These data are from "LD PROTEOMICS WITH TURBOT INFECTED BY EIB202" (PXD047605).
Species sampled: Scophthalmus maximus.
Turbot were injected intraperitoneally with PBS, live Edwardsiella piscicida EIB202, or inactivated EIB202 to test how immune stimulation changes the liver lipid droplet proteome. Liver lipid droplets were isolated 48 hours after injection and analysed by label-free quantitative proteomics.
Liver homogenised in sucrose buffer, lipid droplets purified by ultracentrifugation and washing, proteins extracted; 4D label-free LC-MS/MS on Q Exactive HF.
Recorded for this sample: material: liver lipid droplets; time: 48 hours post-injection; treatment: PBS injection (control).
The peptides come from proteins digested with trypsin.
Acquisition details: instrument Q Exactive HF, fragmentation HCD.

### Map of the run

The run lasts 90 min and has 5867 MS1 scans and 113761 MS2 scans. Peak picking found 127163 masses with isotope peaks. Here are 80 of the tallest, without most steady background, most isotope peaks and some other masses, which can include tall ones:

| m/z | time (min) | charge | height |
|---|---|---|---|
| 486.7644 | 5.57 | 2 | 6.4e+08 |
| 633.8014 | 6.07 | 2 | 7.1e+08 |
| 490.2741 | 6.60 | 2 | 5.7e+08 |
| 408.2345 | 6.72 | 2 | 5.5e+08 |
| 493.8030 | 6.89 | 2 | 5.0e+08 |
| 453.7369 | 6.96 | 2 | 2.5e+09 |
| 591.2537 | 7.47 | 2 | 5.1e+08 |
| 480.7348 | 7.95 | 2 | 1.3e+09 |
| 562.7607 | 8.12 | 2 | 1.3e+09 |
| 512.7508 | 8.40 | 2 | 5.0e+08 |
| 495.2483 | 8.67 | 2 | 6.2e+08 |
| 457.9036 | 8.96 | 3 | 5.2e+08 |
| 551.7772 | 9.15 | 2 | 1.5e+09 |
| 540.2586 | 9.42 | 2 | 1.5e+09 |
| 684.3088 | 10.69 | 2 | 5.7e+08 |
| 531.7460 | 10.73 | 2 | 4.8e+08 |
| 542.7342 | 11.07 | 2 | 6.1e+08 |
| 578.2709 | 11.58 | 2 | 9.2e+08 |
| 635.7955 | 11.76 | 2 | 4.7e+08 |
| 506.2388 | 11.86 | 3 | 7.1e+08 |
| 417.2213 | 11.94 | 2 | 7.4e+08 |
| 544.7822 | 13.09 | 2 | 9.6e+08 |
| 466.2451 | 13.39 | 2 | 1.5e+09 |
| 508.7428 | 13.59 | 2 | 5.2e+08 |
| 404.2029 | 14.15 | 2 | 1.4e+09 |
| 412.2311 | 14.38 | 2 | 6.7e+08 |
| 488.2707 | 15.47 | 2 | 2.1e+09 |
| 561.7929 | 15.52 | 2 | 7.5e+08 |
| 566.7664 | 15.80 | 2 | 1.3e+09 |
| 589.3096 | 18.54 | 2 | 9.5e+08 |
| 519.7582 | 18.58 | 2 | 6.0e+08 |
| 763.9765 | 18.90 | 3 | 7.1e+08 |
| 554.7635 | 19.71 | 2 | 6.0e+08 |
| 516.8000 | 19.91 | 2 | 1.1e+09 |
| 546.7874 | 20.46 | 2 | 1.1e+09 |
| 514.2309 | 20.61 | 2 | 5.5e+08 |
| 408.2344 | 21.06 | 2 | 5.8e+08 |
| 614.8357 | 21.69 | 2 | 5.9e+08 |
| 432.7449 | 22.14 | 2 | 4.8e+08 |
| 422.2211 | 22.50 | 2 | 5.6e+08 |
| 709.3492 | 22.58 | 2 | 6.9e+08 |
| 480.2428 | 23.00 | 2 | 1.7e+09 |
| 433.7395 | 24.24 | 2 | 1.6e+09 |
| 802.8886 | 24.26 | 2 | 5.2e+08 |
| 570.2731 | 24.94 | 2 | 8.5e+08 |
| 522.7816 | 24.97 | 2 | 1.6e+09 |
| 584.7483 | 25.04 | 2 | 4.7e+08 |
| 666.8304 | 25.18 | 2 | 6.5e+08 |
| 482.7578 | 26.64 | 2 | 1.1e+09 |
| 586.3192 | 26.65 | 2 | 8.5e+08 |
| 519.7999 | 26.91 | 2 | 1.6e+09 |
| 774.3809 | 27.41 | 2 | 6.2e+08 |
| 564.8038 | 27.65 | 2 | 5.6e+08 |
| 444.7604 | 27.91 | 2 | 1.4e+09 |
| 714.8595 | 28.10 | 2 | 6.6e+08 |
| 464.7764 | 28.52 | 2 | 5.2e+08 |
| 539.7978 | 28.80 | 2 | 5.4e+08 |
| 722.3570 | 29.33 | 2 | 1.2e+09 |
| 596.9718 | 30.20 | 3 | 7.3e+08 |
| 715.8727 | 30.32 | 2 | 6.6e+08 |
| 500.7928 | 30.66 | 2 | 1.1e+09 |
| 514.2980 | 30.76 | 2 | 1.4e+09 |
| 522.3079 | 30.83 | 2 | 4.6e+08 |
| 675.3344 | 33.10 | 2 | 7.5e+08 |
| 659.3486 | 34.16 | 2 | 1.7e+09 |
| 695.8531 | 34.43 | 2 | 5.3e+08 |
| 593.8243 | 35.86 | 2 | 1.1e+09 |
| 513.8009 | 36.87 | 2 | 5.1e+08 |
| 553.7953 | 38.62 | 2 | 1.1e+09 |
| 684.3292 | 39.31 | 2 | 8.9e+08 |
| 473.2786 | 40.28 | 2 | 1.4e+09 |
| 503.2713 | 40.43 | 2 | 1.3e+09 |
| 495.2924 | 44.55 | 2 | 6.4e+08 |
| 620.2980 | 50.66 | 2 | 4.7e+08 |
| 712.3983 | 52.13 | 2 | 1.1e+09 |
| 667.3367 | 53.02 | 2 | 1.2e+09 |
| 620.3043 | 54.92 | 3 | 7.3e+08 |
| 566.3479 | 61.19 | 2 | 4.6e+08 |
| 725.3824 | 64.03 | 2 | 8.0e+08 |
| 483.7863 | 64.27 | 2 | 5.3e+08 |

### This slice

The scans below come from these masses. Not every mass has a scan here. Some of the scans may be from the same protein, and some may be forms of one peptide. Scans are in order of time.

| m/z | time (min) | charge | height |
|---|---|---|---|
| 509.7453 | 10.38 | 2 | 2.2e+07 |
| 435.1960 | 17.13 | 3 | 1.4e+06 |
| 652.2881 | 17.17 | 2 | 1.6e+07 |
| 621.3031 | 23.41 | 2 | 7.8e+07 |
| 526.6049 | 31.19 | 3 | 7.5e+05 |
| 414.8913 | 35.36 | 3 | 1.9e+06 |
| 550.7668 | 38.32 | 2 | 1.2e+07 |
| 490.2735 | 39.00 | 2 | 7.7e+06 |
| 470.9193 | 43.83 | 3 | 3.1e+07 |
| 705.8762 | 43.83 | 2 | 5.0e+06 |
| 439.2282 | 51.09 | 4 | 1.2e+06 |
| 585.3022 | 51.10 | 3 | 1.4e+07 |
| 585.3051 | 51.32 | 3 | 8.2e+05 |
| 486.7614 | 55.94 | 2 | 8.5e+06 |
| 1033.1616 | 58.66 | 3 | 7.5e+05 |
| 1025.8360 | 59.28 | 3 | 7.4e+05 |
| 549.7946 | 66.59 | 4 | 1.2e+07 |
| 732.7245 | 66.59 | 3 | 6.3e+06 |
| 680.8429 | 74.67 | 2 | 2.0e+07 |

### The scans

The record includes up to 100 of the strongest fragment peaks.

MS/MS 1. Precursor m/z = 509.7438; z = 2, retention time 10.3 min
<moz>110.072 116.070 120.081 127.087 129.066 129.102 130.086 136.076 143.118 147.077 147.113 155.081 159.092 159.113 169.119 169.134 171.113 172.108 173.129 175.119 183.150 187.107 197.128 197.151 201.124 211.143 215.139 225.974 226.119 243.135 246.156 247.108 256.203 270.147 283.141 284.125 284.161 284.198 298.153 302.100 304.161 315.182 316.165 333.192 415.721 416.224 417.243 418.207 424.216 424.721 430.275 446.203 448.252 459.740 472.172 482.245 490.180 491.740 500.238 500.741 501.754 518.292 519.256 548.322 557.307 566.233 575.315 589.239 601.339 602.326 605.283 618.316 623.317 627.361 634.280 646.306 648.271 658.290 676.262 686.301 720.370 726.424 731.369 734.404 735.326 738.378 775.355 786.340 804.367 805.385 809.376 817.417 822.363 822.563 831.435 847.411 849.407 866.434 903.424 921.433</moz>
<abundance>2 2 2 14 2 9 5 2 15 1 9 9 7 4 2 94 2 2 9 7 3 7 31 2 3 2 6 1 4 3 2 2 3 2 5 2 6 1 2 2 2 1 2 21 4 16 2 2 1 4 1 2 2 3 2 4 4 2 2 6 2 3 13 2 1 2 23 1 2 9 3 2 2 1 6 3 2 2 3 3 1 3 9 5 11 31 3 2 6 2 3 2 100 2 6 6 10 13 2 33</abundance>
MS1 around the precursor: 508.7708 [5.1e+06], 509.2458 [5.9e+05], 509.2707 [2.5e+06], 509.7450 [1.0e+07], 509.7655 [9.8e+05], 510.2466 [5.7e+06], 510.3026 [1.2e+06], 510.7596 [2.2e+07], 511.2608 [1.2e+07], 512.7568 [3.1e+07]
Proposed sequence: PVSTDGEWK
Estimated probability: 99%
Source protein: Hexose-6-phosphate dehydrogenase (glucose 1-dehydrogenase) (h6pd, A0A2U9BF73)
Assigned peaks: 822.363: y7+ | 169.134: a2+ | 921.433: y8+ | 197.128: b2+ | 333.192: y2+ | 519.256: y4+ | 735.326: y6+ | 129.102: y1-H2O+ | 147.113: y1+ | 187.107: int. VS | 159.092: imm. W | 634.280: y5+ | 500.741: p-H2O++ | 284.161: b3+ | 130.086: y1-NH3+ | 159.113: int. VS-CO | 686.301: b7+ | 316.165: y2-NH3+ | 500.238: b5+ | 302.100: int. DGE | 903.424: y8-H2O+ | 315.182: y2-H2O+

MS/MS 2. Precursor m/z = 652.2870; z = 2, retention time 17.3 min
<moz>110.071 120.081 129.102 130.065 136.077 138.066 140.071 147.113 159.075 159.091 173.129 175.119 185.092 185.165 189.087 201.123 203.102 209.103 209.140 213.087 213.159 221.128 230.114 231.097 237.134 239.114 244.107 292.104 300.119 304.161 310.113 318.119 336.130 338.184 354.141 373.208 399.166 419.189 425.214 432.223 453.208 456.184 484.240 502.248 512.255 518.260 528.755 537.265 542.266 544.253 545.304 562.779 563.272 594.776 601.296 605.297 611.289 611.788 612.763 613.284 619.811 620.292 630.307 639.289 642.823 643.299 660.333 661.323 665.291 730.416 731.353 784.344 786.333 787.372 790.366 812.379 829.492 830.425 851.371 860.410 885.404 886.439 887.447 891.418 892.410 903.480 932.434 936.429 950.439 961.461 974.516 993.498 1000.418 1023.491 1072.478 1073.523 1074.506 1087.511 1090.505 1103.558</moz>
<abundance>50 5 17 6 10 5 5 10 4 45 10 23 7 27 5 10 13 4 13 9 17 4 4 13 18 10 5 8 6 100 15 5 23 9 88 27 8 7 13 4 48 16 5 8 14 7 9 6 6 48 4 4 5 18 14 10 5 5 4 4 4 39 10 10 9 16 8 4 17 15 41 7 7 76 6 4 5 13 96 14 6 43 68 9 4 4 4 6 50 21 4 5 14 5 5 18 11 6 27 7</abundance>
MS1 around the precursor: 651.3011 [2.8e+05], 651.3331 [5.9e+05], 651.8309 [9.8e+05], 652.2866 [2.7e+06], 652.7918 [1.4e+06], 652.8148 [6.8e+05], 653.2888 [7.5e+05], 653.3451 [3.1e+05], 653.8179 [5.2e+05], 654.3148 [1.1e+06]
Proposed sequence: DTHVWM(ox)VDER
Estimated probability: 90%
Source protein: Hexose-6-phosphate dehydrogenase (glucose 1-dehydrogenase) (h6pd, A0A2U9BF73)
Assigned peaks: 304.161: y2+ | 851.371: y6+ | 354.141: b3+ | 787.372: y6-CH4SO+ | 110.071: imm. H | 950.439: y7+ | 453.208: b4+ | 544.253: y8++ | 159.091: imm. W | 886.439: y7-CH4SO+ | 620.292: p-CH4SO++ | 175.119: y1+ | 336.130: b3-H2O+ | 237.134: int. HV | 594.776: y9++ | 665.291: y5+ | 512.255: y8-CH4SO++ | 601.296: y5-CH4SO+ | 1000.418: b8+ | 209.140: int. HV-CO | 425.214: a4+ | 239.114: int. TH | 639.289: b5+ | 338.184: int. THV | 518.260: y4+ | 419.189: y3+ | 189.087: a2+ | 611.289: a5+ | 562.779: y9-CH4SO++ | 932.434: y7-H2O+
Further peaks fit a co-eluting peptide: ETWGVTQEPEK/2 at m/z 652.31, with 147.113: y1+ | 231.097: b2+ | 373.208: y3+ | 502.248: y4+ | 630.307: y5+ | 731.353: y6+ | 830.425: y7+ | 887.447: y8+ | 1073.523: y9+

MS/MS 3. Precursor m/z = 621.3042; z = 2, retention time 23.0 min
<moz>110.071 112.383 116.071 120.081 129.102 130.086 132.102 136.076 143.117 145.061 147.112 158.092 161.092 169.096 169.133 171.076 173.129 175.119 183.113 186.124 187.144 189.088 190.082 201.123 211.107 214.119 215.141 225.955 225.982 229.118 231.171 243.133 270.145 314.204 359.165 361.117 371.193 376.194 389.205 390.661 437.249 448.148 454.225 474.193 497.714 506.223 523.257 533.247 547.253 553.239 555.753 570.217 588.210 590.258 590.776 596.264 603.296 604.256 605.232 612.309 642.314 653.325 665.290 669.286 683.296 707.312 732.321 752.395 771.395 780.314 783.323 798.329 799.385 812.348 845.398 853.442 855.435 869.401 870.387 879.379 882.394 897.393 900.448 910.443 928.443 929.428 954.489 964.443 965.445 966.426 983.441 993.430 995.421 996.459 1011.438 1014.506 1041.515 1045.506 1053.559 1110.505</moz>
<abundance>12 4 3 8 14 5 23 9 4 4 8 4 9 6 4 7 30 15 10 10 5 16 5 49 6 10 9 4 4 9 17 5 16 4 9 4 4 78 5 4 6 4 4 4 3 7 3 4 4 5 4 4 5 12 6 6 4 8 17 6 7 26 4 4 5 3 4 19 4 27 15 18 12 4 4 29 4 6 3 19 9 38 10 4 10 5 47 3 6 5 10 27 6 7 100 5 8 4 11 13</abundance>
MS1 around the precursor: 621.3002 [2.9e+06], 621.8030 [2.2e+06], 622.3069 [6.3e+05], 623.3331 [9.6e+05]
Proposed sequence: EVTEHSDVNVL
Estimated probability: 99%
Source protein: Hexose-6-phosphate dehydrogenase (glucose 1-dehydrogenase) (h6pd, A0A2U9BF73)
Assigned peaks: 1011.438: b9+ | 201.123: a2+ | 897.393: b8+ | 993.430: b9-H2O+ | 780.314: b7-H2O+ | 132.102: y1+ | 879.379: b8-H2O+ | 798.329: b7+ | 231.171: y2+ | 1110.505: b10+ | 110.071: imm. H | 983.441: a9+ | 229.118: b2+ | 996.459: y9-NH3+ | 506.223: b9++ | 211.107: b2-H2O+ | 596.264: b5+ | 869.401: a8+ | 683.296: b6+ | 390.661: b7-H2O++ | 665.290: b6-H2O+ | 555.753: b10++ | 497.714: b9-NH3++

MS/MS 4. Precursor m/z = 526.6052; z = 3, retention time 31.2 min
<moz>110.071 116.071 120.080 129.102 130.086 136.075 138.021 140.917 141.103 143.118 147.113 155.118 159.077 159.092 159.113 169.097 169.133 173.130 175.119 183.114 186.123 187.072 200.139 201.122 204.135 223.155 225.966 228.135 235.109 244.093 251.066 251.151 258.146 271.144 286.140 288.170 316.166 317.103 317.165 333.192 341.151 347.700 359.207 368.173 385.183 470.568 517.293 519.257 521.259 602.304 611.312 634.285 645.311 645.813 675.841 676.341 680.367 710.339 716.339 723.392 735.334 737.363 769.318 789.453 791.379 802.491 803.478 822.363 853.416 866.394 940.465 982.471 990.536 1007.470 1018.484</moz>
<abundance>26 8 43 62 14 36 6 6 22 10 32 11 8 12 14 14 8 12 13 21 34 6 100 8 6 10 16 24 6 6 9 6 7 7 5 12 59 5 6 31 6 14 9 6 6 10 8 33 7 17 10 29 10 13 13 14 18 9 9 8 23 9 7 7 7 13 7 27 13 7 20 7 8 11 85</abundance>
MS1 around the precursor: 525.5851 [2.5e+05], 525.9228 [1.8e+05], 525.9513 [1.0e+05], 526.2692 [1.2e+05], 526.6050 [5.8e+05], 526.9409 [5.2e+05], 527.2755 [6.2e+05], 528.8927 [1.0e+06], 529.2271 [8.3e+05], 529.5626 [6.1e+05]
Against scan 1, this peptide measures about 559.32 Da heavier. Shared peaks include scan 1's y1+, y2+, y4+, y5+, y6+ and y7+.
Proposed sequence: NLFK(cam)PVSTDGEWK
Estimated probability: 90%
Source protein: Hexose-6-phosphate dehydrogenase (glucose 1-dehydrogenase) (h6pd, A0A2U9BF73)
Assigned peaks: 200.139: a2+ | 1018.484: y9+ | 129.102: y1-H2O+ | 316.166: y2-NH3+ | 120.080: imm. F | 519.257: y4+ | 147.113: y1+ | 333.192: y2+ | 634.285: y5+ | 822.363: y7+ | 228.135: b2+ | 735.334: y6+ | 602.304: y10++ | 130.086: y1-NH3+ | 676.341: y11++ isotope | 675.841: y11++ | 159.092: imm. W | 159.077: int. GE-CO | 368.173: y6++ | 187.072: int. GE

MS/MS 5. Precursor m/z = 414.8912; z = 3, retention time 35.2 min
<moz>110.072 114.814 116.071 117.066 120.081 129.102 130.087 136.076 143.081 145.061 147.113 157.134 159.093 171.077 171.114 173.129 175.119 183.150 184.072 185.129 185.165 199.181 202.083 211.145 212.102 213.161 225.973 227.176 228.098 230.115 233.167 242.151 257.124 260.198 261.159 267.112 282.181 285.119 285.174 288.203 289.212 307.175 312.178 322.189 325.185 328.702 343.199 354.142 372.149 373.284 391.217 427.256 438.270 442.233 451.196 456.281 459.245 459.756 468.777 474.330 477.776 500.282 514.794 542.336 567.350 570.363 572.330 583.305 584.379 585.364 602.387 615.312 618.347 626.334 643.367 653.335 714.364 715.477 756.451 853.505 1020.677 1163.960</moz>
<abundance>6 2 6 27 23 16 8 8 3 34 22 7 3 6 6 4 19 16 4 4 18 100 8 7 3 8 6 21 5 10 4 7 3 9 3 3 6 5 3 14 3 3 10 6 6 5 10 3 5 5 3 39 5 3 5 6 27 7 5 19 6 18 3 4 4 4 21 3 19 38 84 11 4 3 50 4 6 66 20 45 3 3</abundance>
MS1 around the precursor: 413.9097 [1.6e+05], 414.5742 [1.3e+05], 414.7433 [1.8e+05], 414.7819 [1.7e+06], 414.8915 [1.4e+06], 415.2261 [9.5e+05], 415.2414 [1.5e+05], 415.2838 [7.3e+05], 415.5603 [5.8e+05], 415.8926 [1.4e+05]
Proposed sequence: SGGSTPLALFHR
Estimated probability: 99%
Source protein: Hexose-6-phosphate dehydrogenase (glucose 1-dehydrogenase) (h6pd, A0A2U9BF73)
Assigned peaks: 643.367: y5+ | 853.505: y7+ | 427.256: y7++ | 145.061: b2+ | 459.245: y3+ | 117.066: a2+ | 120.081: imm. F | 572.330: y4+ | 756.451: y6+ | 175.119: y1+ | 312.178: y2+ | 202.083: b3+ | 477.776: y8++ | 282.181: int. PLA | 110.072: imm. H | 322.189: y5++ | 372.149: b5-H2O+ | 468.777: y8-H2O++ | 184.072: b3-H2O+ | 542.336: int. PLALF

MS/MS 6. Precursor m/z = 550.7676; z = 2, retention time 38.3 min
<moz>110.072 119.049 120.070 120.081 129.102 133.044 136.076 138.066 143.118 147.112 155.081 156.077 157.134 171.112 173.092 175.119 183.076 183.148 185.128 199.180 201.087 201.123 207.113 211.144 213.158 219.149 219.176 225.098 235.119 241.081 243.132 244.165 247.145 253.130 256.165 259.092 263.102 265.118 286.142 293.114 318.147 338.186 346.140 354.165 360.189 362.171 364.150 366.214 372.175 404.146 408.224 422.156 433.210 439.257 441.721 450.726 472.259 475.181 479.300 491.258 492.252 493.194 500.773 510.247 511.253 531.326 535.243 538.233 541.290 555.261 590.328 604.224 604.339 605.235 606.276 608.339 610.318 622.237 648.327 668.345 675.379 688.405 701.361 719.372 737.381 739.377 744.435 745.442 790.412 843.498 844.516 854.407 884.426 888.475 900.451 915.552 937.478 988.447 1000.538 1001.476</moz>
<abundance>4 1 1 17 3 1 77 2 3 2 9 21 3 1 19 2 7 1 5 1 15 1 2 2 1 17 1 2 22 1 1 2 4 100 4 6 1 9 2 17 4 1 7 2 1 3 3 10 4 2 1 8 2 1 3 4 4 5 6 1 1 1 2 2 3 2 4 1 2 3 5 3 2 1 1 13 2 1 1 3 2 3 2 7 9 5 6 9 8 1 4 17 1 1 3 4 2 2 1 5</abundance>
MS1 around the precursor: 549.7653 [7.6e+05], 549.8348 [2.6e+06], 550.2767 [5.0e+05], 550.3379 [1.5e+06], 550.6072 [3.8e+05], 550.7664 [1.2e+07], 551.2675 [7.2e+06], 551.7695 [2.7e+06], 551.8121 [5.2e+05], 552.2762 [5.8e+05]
Proposed sequence: EAYEELIPH
Estimated probability: 99%
Source protein: Hexose-6-phosphate dehydrogenase (glucose 1-dehydrogenase) (h6pd, A0A2U9BF73)
Assigned peaks: 253.130: y2+ | 136.076: imm. Y | 235.119: y2-H2O+ | 156.077: y1+ | 173.092: a2+ | 293.114: int. YE | 201.087: b2+ | 608.339: y5+ | 366.214: y3+ | 265.118: int. YE-CO | 737.381: y6+ | 422.156: int. YEE | 346.140: b3-H2O+ | 183.076: b2-H2O+ | 719.372: y6-H2O+ | 479.300: y4+ | 259.092: int. EE | 590.328: y5-H2O+ | 475.181: b4-H2O+ | 450.726: y7++ | 110.072: imm. H | 372.175: int. EEL | 535.243: int. YEEL | 604.224: b5-H2O+ | 441.721: y7-H2O++ | 900.451: y7+ | 364.150: b3+ | 354.165: int. EEL-H2O | 211.144: int. IP | 404.146: int. YEE-H2O | 138.066: y1-H2O+ | 243.132: int. EL | 360.189: y6-H2O++ | 622.237: b5+ | 493.194: b4+ | 241.081: int. EE-H2O | 183.148: int. IP-CO

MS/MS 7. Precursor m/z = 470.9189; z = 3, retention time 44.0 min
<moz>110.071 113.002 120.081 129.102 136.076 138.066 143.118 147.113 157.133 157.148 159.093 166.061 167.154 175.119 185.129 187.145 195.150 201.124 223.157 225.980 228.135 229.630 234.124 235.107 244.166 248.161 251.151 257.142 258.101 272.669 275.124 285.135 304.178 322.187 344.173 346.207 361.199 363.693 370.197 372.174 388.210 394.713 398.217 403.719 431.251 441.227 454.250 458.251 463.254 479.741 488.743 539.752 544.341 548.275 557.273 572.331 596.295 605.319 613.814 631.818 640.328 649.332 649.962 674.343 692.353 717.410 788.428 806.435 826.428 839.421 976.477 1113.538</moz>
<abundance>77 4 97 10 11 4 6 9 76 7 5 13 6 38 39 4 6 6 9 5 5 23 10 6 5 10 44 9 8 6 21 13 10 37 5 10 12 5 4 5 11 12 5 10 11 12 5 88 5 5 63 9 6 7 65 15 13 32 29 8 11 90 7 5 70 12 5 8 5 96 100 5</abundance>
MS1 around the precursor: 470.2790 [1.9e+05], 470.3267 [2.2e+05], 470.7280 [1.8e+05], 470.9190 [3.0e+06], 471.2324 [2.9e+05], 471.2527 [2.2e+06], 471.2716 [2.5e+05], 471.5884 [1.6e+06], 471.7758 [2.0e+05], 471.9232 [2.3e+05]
Proposed sequence: LALHHFSFPWR
Estimated probability: 99%
Source protein: Hexose-6-phosphate dehydrogenase (glucose 1-dehydrogenase) (h6pd, A0A2U9BF73)
Assigned peaks: 976.477: y7+ | 120.081: imm. F | 839.421: y6+ | 649.332: y10++ | 458.251: y3+ | 110.071: imm. H | 157.133: a2+ | 692.353: y5+ | 557.273: y8++ | 488.743: y7++ | 251.151: int. LH | 185.129: b2+ | 175.119: y1+ | 322.187: int. ALH | 605.319: y4+ | 613.814: y9++ | 229.630: y3++ | 275.124: int. HH | 572.331: b5+ | 285.135: int. HF | 361.199: y2+ | 441.227: y3-NH3+ | 394.713: b7-H2O++ | 640.328: y10-H2O++ | 388.210: int. LHH | 403.719: b7++ | 223.157: int. LH-CO | 257.142: int. HF-CO | 806.435: b7+ | 235.107: int. FS | 788.428: b7-H2O+ | 674.343: y5-H2O+ | 344.173: y2-NH3+ | 159.093: imm. W | 1113.538: y8+ | 479.741: y7-H2O++

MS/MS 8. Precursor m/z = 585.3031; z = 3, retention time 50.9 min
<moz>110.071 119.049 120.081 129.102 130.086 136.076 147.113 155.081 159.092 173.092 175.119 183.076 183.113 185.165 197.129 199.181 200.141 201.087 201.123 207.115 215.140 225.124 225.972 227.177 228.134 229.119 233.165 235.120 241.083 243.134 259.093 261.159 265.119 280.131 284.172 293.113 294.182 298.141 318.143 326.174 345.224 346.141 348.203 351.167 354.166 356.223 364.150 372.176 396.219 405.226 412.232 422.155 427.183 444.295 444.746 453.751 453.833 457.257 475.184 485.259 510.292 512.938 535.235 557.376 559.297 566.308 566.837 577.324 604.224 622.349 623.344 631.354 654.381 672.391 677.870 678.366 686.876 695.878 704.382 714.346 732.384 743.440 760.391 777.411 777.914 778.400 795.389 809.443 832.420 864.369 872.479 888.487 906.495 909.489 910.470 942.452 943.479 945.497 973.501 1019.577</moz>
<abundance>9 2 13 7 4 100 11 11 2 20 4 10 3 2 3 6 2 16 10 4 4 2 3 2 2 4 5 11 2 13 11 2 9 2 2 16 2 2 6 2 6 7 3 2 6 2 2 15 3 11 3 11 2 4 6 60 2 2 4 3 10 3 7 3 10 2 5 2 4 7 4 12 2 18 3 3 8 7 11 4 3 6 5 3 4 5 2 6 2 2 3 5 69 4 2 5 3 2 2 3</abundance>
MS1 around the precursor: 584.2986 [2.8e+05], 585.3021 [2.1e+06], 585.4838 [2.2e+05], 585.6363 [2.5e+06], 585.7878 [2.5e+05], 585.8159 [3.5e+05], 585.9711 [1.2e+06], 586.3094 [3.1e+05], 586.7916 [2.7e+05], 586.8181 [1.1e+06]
Against scan 6, this peptide measures about 653.37 Da heavier. Shared peaks include scan 6's b2+ and b3+. Moved by the same mass, divided by the ion's charge: scan 6's y1+ to 809.443 (y7+ here), y2+ to 906.495 (y8+ here), y3+ to 1019.577 (y9+ here), y7++ to 777.411 (y13++ here).
Proposed sequence: EAYEELIPHIFAGHK
Estimated probability: 99%
Source protein: Hexose-6-phosphate dehydrogenase (glucose 1-dehydrogenase) (h6pd, A0A2U9BF73)
Assigned peaks: 136.076: imm. Y | 906.495: y8+ | 453.751: y8++ | 173.092: a2+ | 672.391: y6+ | 293.113: int. YE | 201.087: b2+ | 372.176: int. EEL | 120.081: imm. F | 243.134: int. EL | 631.354: y11++ | 259.093: int. EE | 147.113: y1+ | 405.226: y7++ | 235.120: int. PH | 422.155: int. YEE | 510.292: y9++ | 183.076: b2-H2O+ | 559.297: y5+ | 265.119: int. YE-CO | 110.071: imm. H | 686.876: y12-H2O++ | 622.349: y11-H2O++ | 346.141: b3-H2O+ | 695.878: y12++ | 129.102: y1-H2O+ | 199.181: int. LI-CO | 809.443: y7+ | 354.166: int. EEL-H2O | 566.837: y10++ | 233.165: int. IF-CO | 777.914: y13++ isotope | 215.140: int. EL-CO | 475.184: b4-H2O+ | 130.086: y1-NH3+ | 604.224: b5-H2O+ | 777.411: y13++ | 348.203: int. IPH | 1019.577: y9+ | 412.232: y4+ | 485.259: int. EELI | 566.308: int. PHIFA | 225.124: int. EL-H2O | 261.159: int. IF | 795.389: b14-H2O++ | 227.177: int. LI | 241.083: int. EE-H2O | 364.150: b3+ | 284.172: y2+

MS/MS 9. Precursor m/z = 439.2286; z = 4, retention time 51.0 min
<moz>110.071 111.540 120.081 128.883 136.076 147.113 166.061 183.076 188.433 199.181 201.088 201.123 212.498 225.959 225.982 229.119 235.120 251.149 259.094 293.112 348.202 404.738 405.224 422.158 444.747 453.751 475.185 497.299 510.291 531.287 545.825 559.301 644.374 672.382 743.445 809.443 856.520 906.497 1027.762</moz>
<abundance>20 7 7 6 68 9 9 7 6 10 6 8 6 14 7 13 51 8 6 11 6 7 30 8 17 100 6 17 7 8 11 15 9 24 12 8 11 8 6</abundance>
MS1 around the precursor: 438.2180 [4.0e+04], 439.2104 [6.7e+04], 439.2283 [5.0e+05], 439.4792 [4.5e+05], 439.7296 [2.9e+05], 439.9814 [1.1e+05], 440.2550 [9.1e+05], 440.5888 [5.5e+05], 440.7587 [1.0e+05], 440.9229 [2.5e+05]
The same neutral mass as scan 8, in a different charge state and at about the same time. The peaks in common include that scan's y1+, y5+, y6+, y7+, y7++, y8+, y8++ and y9++.
Proposed sequence: EAYEELIPHIFAGHK
Estimated probability: 99%
Source protein: Hexose-6-phosphate dehydrogenase (glucose 1-dehydrogenase) (h6pd, A0A2U9BF73)
Assigned peaks: 453.751: y8++ | 136.076: imm. Y | 235.120: int. PH | 405.224: y7++ | 672.382: y6+ | 110.071: imm. H | 559.301: y5+ | 293.112: int. YE | 147.113: y1+ | 422.158: int. YEE | 251.149: int. HI | 906.497: y8+ | 809.443: y7+ | 183.076: b2-H2O+ | 120.081: imm. F | 510.291: y9++ | 259.094: int. EE | 201.088: b2+ | 348.202: int. IPH | 475.185: b4-H2O+

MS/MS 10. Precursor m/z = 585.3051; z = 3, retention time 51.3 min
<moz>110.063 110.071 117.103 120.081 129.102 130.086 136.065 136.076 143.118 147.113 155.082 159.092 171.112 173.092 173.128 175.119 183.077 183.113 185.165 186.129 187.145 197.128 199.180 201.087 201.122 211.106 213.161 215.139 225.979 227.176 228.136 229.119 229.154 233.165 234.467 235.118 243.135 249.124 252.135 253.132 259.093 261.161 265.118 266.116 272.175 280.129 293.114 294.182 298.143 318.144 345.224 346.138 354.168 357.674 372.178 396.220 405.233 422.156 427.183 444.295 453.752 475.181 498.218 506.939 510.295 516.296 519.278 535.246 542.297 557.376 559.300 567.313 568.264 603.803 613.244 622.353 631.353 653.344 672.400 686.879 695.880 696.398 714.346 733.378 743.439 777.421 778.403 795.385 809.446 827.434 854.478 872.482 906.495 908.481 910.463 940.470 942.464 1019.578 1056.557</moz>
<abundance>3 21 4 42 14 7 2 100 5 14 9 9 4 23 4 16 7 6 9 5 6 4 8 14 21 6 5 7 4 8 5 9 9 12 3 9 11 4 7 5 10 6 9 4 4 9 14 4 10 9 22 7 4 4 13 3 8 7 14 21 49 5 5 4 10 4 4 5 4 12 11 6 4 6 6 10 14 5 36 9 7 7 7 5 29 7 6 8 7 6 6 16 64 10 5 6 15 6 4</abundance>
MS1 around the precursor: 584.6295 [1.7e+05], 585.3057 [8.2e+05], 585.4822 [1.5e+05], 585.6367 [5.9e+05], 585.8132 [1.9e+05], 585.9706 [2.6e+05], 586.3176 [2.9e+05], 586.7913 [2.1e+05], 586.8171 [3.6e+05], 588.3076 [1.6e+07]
Same precursor as scan 8 and at about the same time. The peaks in common include that scan's y7+, y8+, y8++, y9+, y9++, y11++, y12++ and y13++.
Proposed sequence: EAYEELIPHIFAGHK
Estimated probability: 99%
Source protein: Hexose-6-phosphate dehydrogenase (glucose 1-dehydrogenase) (h6pd, A0A2U9BF73)
Assigned peaks: 136.076: imm. Y | 906.495: y8+ | 453.752: y8++ | 120.081: imm. F | 173.092: a2+ | 110.071: imm. H | 293.114: int. YE | 631.353: y11++ | 201.087: b2+ | 147.113: y1+ | 129.102: y1-H2O+ | 372.178: int. EEL | 233.165: int. IF-CO | 243.135: int. EL | 559.300: y5+ | 622.353: y11-H2O++ | 510.295: y9++ | 259.093: int. EE | 265.118: int. YE-CO | 235.118: int. PH | 686.879: y12-H2O++ | 199.180: int. LI-CO | 795.385: b14-H2O++ | 227.176: int. LI | 130.086: y1-NH3+ | 183.077: b2-H2O+ | 215.139: int. EL-CO | 777.421: y13++ | 809.446: y7+ | 422.156: int. YEE | 346.138: b3-H2O+ | 695.880: y12++ | 1019.578: y9+ | 261.161: int. IF | 475.181: b4-H2O+ | 354.168: int. EEL-H2O

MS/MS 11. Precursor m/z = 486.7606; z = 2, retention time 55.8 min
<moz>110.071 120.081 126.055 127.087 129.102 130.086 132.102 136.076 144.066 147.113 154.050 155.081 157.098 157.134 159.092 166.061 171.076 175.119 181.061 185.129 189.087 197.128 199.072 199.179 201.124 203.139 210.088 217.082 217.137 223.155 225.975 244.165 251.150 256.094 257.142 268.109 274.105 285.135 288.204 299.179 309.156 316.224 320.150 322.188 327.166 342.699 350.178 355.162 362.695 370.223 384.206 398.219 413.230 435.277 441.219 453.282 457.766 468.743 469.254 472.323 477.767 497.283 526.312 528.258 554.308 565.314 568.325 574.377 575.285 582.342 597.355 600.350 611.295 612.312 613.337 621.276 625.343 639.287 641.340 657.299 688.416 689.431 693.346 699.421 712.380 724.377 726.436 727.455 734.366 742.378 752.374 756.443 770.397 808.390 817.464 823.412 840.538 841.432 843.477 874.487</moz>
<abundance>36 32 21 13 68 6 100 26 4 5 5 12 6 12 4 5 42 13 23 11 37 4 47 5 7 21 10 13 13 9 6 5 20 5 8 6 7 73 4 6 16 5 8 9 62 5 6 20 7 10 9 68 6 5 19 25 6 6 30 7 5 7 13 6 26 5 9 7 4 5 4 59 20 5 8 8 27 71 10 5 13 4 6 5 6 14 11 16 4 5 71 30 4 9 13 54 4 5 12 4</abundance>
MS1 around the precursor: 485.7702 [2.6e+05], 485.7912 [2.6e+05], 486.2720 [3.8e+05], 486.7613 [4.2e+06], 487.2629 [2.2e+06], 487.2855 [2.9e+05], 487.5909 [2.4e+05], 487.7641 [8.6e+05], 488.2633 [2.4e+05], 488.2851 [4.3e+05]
Proposed sequence: ESGVFHLAL
Estimated probability: 99%
Source protein: Hexose-6-phosphate dehydrogenase (glucose 1-dehydrogenase) (h6pd, A0A2U9BF73)
Assigned peaks: 132.102: y1+ | 285.135: int. FH | 639.287: b6-H2O+ | 752.374: b7-H2O+ | 129.102: int. GV-CO | 398.219: int. FHL | 600.350: y5+ | 823.412: b8-H2O+ | 199.072: b2-H2O+ | 189.087: a2+ | 110.071: imm. H | 120.081: imm. F | 756.443: y7+ | 469.254: int. FHLA | 453.282: y4+ | 203.139: y2+ | 355.162: b4-H2O+ | 251.150: int. HL | 217.082: b2+ | 843.477: y8+ | 185.129: y2-H2O+ | 223.155: int. HL-CO | 384.206: int. VFH | 322.188: int. HLA | 257.142: int. FH-CO | 320.150: b6-H2O++ | 274.105: b3+ | 157.098: int. GV | 413.230: y8-H2O++ | 256.094: b3-H2O+ | 699.421: y6+ | 841.432: b8+ | 316.224: y3+ | 657.299: b6+ | 770.397: b7+

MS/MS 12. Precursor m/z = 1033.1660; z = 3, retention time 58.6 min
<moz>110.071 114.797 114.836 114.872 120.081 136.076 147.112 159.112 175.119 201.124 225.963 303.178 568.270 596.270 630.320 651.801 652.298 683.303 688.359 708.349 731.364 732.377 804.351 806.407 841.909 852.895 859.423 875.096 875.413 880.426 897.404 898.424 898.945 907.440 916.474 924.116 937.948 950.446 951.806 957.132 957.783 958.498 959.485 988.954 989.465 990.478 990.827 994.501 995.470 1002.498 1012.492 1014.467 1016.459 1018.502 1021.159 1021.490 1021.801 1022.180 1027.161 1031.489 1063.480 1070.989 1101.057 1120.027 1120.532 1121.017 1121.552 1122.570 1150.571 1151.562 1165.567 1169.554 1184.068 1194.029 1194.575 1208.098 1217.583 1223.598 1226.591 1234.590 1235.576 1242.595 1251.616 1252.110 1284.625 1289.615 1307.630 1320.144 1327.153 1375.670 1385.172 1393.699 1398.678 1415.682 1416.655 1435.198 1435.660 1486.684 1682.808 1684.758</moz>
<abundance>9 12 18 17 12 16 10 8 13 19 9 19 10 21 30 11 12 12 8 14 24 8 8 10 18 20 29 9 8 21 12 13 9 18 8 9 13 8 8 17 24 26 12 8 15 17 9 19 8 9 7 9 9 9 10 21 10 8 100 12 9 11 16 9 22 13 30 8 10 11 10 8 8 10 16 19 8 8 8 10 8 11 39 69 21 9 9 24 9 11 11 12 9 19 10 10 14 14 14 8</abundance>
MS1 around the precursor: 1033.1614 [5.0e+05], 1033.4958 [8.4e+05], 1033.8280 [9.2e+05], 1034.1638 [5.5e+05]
Proposed sequence: unknown

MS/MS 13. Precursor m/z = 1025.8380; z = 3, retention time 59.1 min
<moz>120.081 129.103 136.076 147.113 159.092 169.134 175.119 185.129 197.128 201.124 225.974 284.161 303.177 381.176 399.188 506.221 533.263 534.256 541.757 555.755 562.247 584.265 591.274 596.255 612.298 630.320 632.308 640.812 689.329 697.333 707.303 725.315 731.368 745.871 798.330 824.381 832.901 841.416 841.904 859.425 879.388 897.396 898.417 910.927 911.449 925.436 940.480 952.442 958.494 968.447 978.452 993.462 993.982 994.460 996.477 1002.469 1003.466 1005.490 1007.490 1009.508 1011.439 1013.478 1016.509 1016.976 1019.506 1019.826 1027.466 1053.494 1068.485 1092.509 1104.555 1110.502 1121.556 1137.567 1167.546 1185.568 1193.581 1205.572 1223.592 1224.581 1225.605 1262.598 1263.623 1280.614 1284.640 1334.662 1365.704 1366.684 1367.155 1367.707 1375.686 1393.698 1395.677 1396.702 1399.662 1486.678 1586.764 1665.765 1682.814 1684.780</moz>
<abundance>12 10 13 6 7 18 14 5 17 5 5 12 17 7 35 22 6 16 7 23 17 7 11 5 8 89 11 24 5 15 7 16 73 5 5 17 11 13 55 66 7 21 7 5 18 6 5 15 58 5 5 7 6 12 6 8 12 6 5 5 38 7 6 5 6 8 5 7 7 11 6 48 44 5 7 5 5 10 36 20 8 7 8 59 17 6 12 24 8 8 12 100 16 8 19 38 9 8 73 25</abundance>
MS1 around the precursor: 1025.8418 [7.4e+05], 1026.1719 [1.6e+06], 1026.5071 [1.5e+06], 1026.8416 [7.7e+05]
Relative to scan 3, this peptide measures about 1833.90 Da heavier. The peaks in common include that scan's b7+, b8+, b9+, b9++, b10+ and b10++.
Proposed sequence: EVTEHSDVNVLGLPVSDYYVQTPTEQR
Estimated probability: 99%
Source protein: Hexose-6-phosphate dehydrogenase (glucose 1-dehydrogenase) (h6pd, A0A2U9BF73)
Assigned peaks: 1393.698: b13+ | 630.320: y5+ | 731.368: y6+ | 1682.814: y14+ | 859.425: y7+ | 1280.614: b12+ | 958.494: y8+ | 841.904: y14++ | 1110.502: b10+ | 1121.556: y9+ | 1486.678: y12+ | 1011.439: b9+ | 1223.592: b11+ | 399.188: int. PVSD | 640.812: b12++ | 555.755: b10++ | 506.221: b9++ | 897.396: b8+ | 1399.662: y11+ | 169.134: int. PV-CO | 562.247: int. PVSDY | 303.177: y2+ | 197.128: int. PV | 725.315: int. PVSDYY | 175.119: y1+ | 136.076: imm. Y | 841.416: y7-H2O+ | 1365.704: a13+ | 284.161: int. PVS | 1375.686: b13-H2O+ | 1092.509: b10-H2O+ | 832.901: y14-H2O++ | 1205.572: b11-H2O+ | 1665.765: y14-NH3+ | 1019.826: p-H2O+++ | 612.298: b11++ | 1262.598: b12-H2O+ | 879.388: b8-H2O+ | 533.263: y4+ | 940.480: y8-H2O+ | 201.124: a2+ | 798.330: b7+ | 745.871: b14++

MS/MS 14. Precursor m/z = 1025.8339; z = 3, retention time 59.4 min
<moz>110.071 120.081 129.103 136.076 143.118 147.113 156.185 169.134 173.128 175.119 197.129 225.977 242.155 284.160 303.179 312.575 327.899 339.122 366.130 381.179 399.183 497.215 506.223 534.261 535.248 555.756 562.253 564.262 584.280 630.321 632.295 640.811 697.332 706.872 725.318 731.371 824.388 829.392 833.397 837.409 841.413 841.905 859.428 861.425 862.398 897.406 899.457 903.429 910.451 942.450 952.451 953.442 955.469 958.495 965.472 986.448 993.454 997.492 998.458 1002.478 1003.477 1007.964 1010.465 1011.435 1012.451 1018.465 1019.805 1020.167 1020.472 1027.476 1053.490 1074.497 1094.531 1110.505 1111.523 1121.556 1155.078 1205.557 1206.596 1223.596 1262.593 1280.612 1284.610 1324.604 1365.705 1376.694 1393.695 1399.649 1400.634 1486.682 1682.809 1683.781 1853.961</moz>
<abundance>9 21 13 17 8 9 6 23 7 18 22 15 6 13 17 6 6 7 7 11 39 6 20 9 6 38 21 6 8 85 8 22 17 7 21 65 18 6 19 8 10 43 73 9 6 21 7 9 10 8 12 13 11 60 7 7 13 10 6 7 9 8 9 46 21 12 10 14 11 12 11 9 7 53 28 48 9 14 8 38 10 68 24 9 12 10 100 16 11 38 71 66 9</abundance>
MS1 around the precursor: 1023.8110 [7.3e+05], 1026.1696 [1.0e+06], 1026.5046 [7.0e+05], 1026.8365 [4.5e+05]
The same precursor as scan 13 and at about the same time. Shared peaks include that scan's y6+, y7+, y8+, y9+, y11+, y12+, y14+ and y14++.
Proposed sequence: EVTEHSDVNVLGLPVSDYYVQTPTEQR
Estimated probability: 99%
Source protein: Hexose-6-phosphate dehydrogenase (glucose 1-dehydrogenase) (h6pd, A0A2U9BF73)
Assigned peaks: 1393.695: b13+ | 630.321: y5+ | 859.428: y7+ | 1682.809: y14+ | 1280.612: b12+ | 731.371: y6+ | 958.495: y8+ | 1110.505: b10+ | 1121.556: y9+ | 1011.435: b9+ | 841.905: y14++ | 555.756: b10++ | 1486.682: y12+ | 1223.596: b11+ | 1284.610: y10+ | 169.134: int. PV-CO | 640.811: b12++ | 197.129: int. PV | 562.253: int. PVSDY | 897.406: b8+ | 725.318: int. PVSDYY | 506.223: b9++ | 833.397: y14-NH3++ | 175.119: y1+ | 303.179: y2+ | 136.076: imm. Y | 1399.649: y11+ | 1020.167: p-NH3+++ | 284.160: int. PVS | 1365.705: a13+ | 1262.593: b12-H2O+ | 841.413: y7-H2O+ | 110.071: imm. H | 632.295: b12-NH3++ | 366.130: int. SDY | 497.215: b9-H2O++

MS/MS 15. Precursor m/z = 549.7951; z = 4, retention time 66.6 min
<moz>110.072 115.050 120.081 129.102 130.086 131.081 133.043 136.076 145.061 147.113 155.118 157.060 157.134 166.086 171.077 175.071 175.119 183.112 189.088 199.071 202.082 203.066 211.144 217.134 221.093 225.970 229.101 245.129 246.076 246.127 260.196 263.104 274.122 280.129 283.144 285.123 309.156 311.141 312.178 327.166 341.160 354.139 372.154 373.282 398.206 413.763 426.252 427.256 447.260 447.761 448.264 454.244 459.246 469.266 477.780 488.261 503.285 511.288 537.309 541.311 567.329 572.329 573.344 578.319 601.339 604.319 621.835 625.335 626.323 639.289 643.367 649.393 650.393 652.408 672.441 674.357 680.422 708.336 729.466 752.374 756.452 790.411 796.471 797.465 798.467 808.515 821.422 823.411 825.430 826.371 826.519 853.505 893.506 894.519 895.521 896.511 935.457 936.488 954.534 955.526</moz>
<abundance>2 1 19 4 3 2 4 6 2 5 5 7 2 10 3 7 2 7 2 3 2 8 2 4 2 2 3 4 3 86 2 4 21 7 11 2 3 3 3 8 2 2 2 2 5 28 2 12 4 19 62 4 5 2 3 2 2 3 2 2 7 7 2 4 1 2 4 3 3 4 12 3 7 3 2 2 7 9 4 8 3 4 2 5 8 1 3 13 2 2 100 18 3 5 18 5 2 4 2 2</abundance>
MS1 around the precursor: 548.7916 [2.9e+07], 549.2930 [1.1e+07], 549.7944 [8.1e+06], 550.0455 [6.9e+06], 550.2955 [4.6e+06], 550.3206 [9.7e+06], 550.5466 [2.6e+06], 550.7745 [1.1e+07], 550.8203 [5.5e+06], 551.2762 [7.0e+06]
Against scan 5, this peptide measures about 953.50 Da heavier. The peaks in common include scan 5's y2+, y3+, y4+, y5+, y6+, y7+, y7++ and y8++.
Proposed sequence: ESGVFHLALSGGSTPLALFHR
Estimated probability: 99%
Source protein: Hexose-6-phosphate dehydrogenase (glucose 1-dehydrogenase) (h6pd, A0A2U9BF73)
Assigned peaks: 120.081: imm. F | 853.505: y7+ | 823.411: b8-H2O+ | 427.256: y7++ | 643.367: y5+ | 752.374: b7-H2O+ | 572.329: y4+ | 459.246: y3+ | 621.835: y12++ | 639.289: b6-H2O+ | 936.488: b9-H2O+ | 578.319: y11++ | 756.452: y6+ | 312.178: y2+ | 199.071: b2-H2O+ | 477.780: y8++ | 189.088: a2+ | 175.119: y1+ | 110.072: imm. H | 469.266: y8-NH3++
Further peaks fit a co-eluting peptide: C(cam)LPGWILLK/2 at m/z 550.32, with 147.113: y1+ | 260.196: y2+ | 274.122: b2+ | 373.282: y3+ | 672.441: y5+ | 729.466: y6+ | 826.519: y7+

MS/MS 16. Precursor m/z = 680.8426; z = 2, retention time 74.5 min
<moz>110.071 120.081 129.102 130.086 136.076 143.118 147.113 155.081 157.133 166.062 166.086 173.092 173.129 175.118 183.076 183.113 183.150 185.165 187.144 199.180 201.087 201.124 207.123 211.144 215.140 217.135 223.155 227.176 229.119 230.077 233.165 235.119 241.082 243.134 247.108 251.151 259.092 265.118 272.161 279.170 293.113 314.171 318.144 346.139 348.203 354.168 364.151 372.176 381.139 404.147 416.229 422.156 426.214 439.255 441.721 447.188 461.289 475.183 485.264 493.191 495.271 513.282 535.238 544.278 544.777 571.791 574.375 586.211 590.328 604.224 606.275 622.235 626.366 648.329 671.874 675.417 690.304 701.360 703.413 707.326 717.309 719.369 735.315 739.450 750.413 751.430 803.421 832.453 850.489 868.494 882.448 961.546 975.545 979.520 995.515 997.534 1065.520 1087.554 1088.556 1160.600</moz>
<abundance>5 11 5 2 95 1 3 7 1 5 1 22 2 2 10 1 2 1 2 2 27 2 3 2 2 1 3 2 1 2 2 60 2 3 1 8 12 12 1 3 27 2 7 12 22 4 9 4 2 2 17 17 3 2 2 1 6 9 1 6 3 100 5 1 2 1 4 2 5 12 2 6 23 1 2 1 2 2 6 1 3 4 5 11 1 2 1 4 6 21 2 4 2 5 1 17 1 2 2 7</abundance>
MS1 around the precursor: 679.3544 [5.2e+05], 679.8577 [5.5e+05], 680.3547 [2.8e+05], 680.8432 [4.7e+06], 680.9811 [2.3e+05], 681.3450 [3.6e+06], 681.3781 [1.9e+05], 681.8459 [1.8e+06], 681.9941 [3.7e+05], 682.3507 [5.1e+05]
Compared with scan 6, the neutral mass is about 260.15 Da heavier. Recurring here: that scan's b2+, b3+, b4+ and b5+. Shifted by that mass: that scan's y1+ to 416.229 (y3+ here), y2+ to 513.282 (y4+ here), y3+ to 626.366 (y5+ here), y4+ to 739.450 (y6+ here), y5+ to 868.494 (y7+ here).
Proposed sequence: EAYEELIPHIF
Estimated probability: 99%
Source protein: Hexose-6-phosphate dehydrogenase (glucose 1-dehydrogenase) (h6pd, A0A2U9BF73)
Assigned peaks: 513.282: y4+ | 136.076: imm. Y | 235.119: int. PH | 201.087: b2+ | 293.113: int. YE | 626.366: y5+ | 348.203: int. IPH | 173.092: a2+ | 868.494: y7+ | 416.229: y3+ | 997.534: y8+ | 422.156: int. YEE | 346.139: b3-H2O+ | 265.118: int. YE-CO | 604.224: b5-H2O+ | 259.092: int. EE | 739.450: y6+ | 120.081: imm. F | 183.076: b2-H2O+ | 475.183: b4-H2O+ | 364.151: b3+ | 251.151: int. HI | 1160.600: y9+ | 461.289: int. LIPH | 493.191: b4+ | 850.489: y7-H2O+ | 622.235: b5+ | 535.238: int. YEEL | 110.071: imm. H | 979.520: y8-H2O+ | 735.315: b6+ | 372.176: int. EEL | 354.168: int. EEL-H2O | 279.170: y2+ | 207.123: int. PH-CO | 717.309: b6-H2O+ | 223.155: int. HI-CO | 243.134: int. EL | 495.271: y4-H2O+ | 211.144: int. IP | 241.082: int. EE-H2O | 199.180: int. LI-CO | 404.147: int. YEE-H2O | 227.176: int. LI | 183.150: int. IP-CO | 215.140: int. EL-CO | 707.326: a6+ | 485.264: int. EELI | 166.086: y1+

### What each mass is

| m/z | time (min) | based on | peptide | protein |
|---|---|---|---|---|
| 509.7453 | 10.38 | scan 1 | PVSTDGEWK | h6pd |
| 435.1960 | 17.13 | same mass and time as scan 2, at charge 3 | DTHVWM(ox)VDER | h6pd |
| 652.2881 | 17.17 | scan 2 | DTHVWM(ox)VDER | h6pd |
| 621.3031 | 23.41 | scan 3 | EVTEHSDVNVL | h6pd |
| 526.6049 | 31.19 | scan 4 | NLFK(cam)PVSTDGEWK | h6pd |
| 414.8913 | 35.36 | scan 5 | SGGSTPLALFHR | h6pd |
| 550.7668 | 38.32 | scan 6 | EAYEELIPH | h6pd |
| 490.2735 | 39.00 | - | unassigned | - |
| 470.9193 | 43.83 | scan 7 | LALHHFSFPWR | h6pd |
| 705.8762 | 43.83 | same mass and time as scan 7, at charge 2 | LALHHFSFPWR | h6pd |
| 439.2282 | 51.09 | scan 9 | EAYEELIPHIFAGHK | h6pd |
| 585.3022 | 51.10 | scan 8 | EAYEELIPHIFAGHK | h6pd |
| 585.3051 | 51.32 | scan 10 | EAYEELIPHIFAGHK | h6pd |
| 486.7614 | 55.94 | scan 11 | ESGVFHLAL | h6pd |
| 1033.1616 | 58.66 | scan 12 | unassigned | - |
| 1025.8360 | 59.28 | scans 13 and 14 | EVTEHSDVNVLGLPVSDYYVQTPTEQR | h6pd |
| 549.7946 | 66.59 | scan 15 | ESGVFHLALSGGSTPLALFHR | h6pd |
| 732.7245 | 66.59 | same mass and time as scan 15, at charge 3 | ESGVFHLALSGGSTPLALFHR | h6pd |
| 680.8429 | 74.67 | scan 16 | EAYEELIPHIF | h6pd |

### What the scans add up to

- Scans 1, 2, 3, 4, 5, 6, 7, 8, 9, 10, 11, 13, 14, 15 and 16: 12 peptides of Hexose-6-phosphate dehydrogenase (glucose 1-dehydrogenase) (h6pd, A0A2U9BF73). These scans cover residues 417-471 and 581-622 of its 791 residues.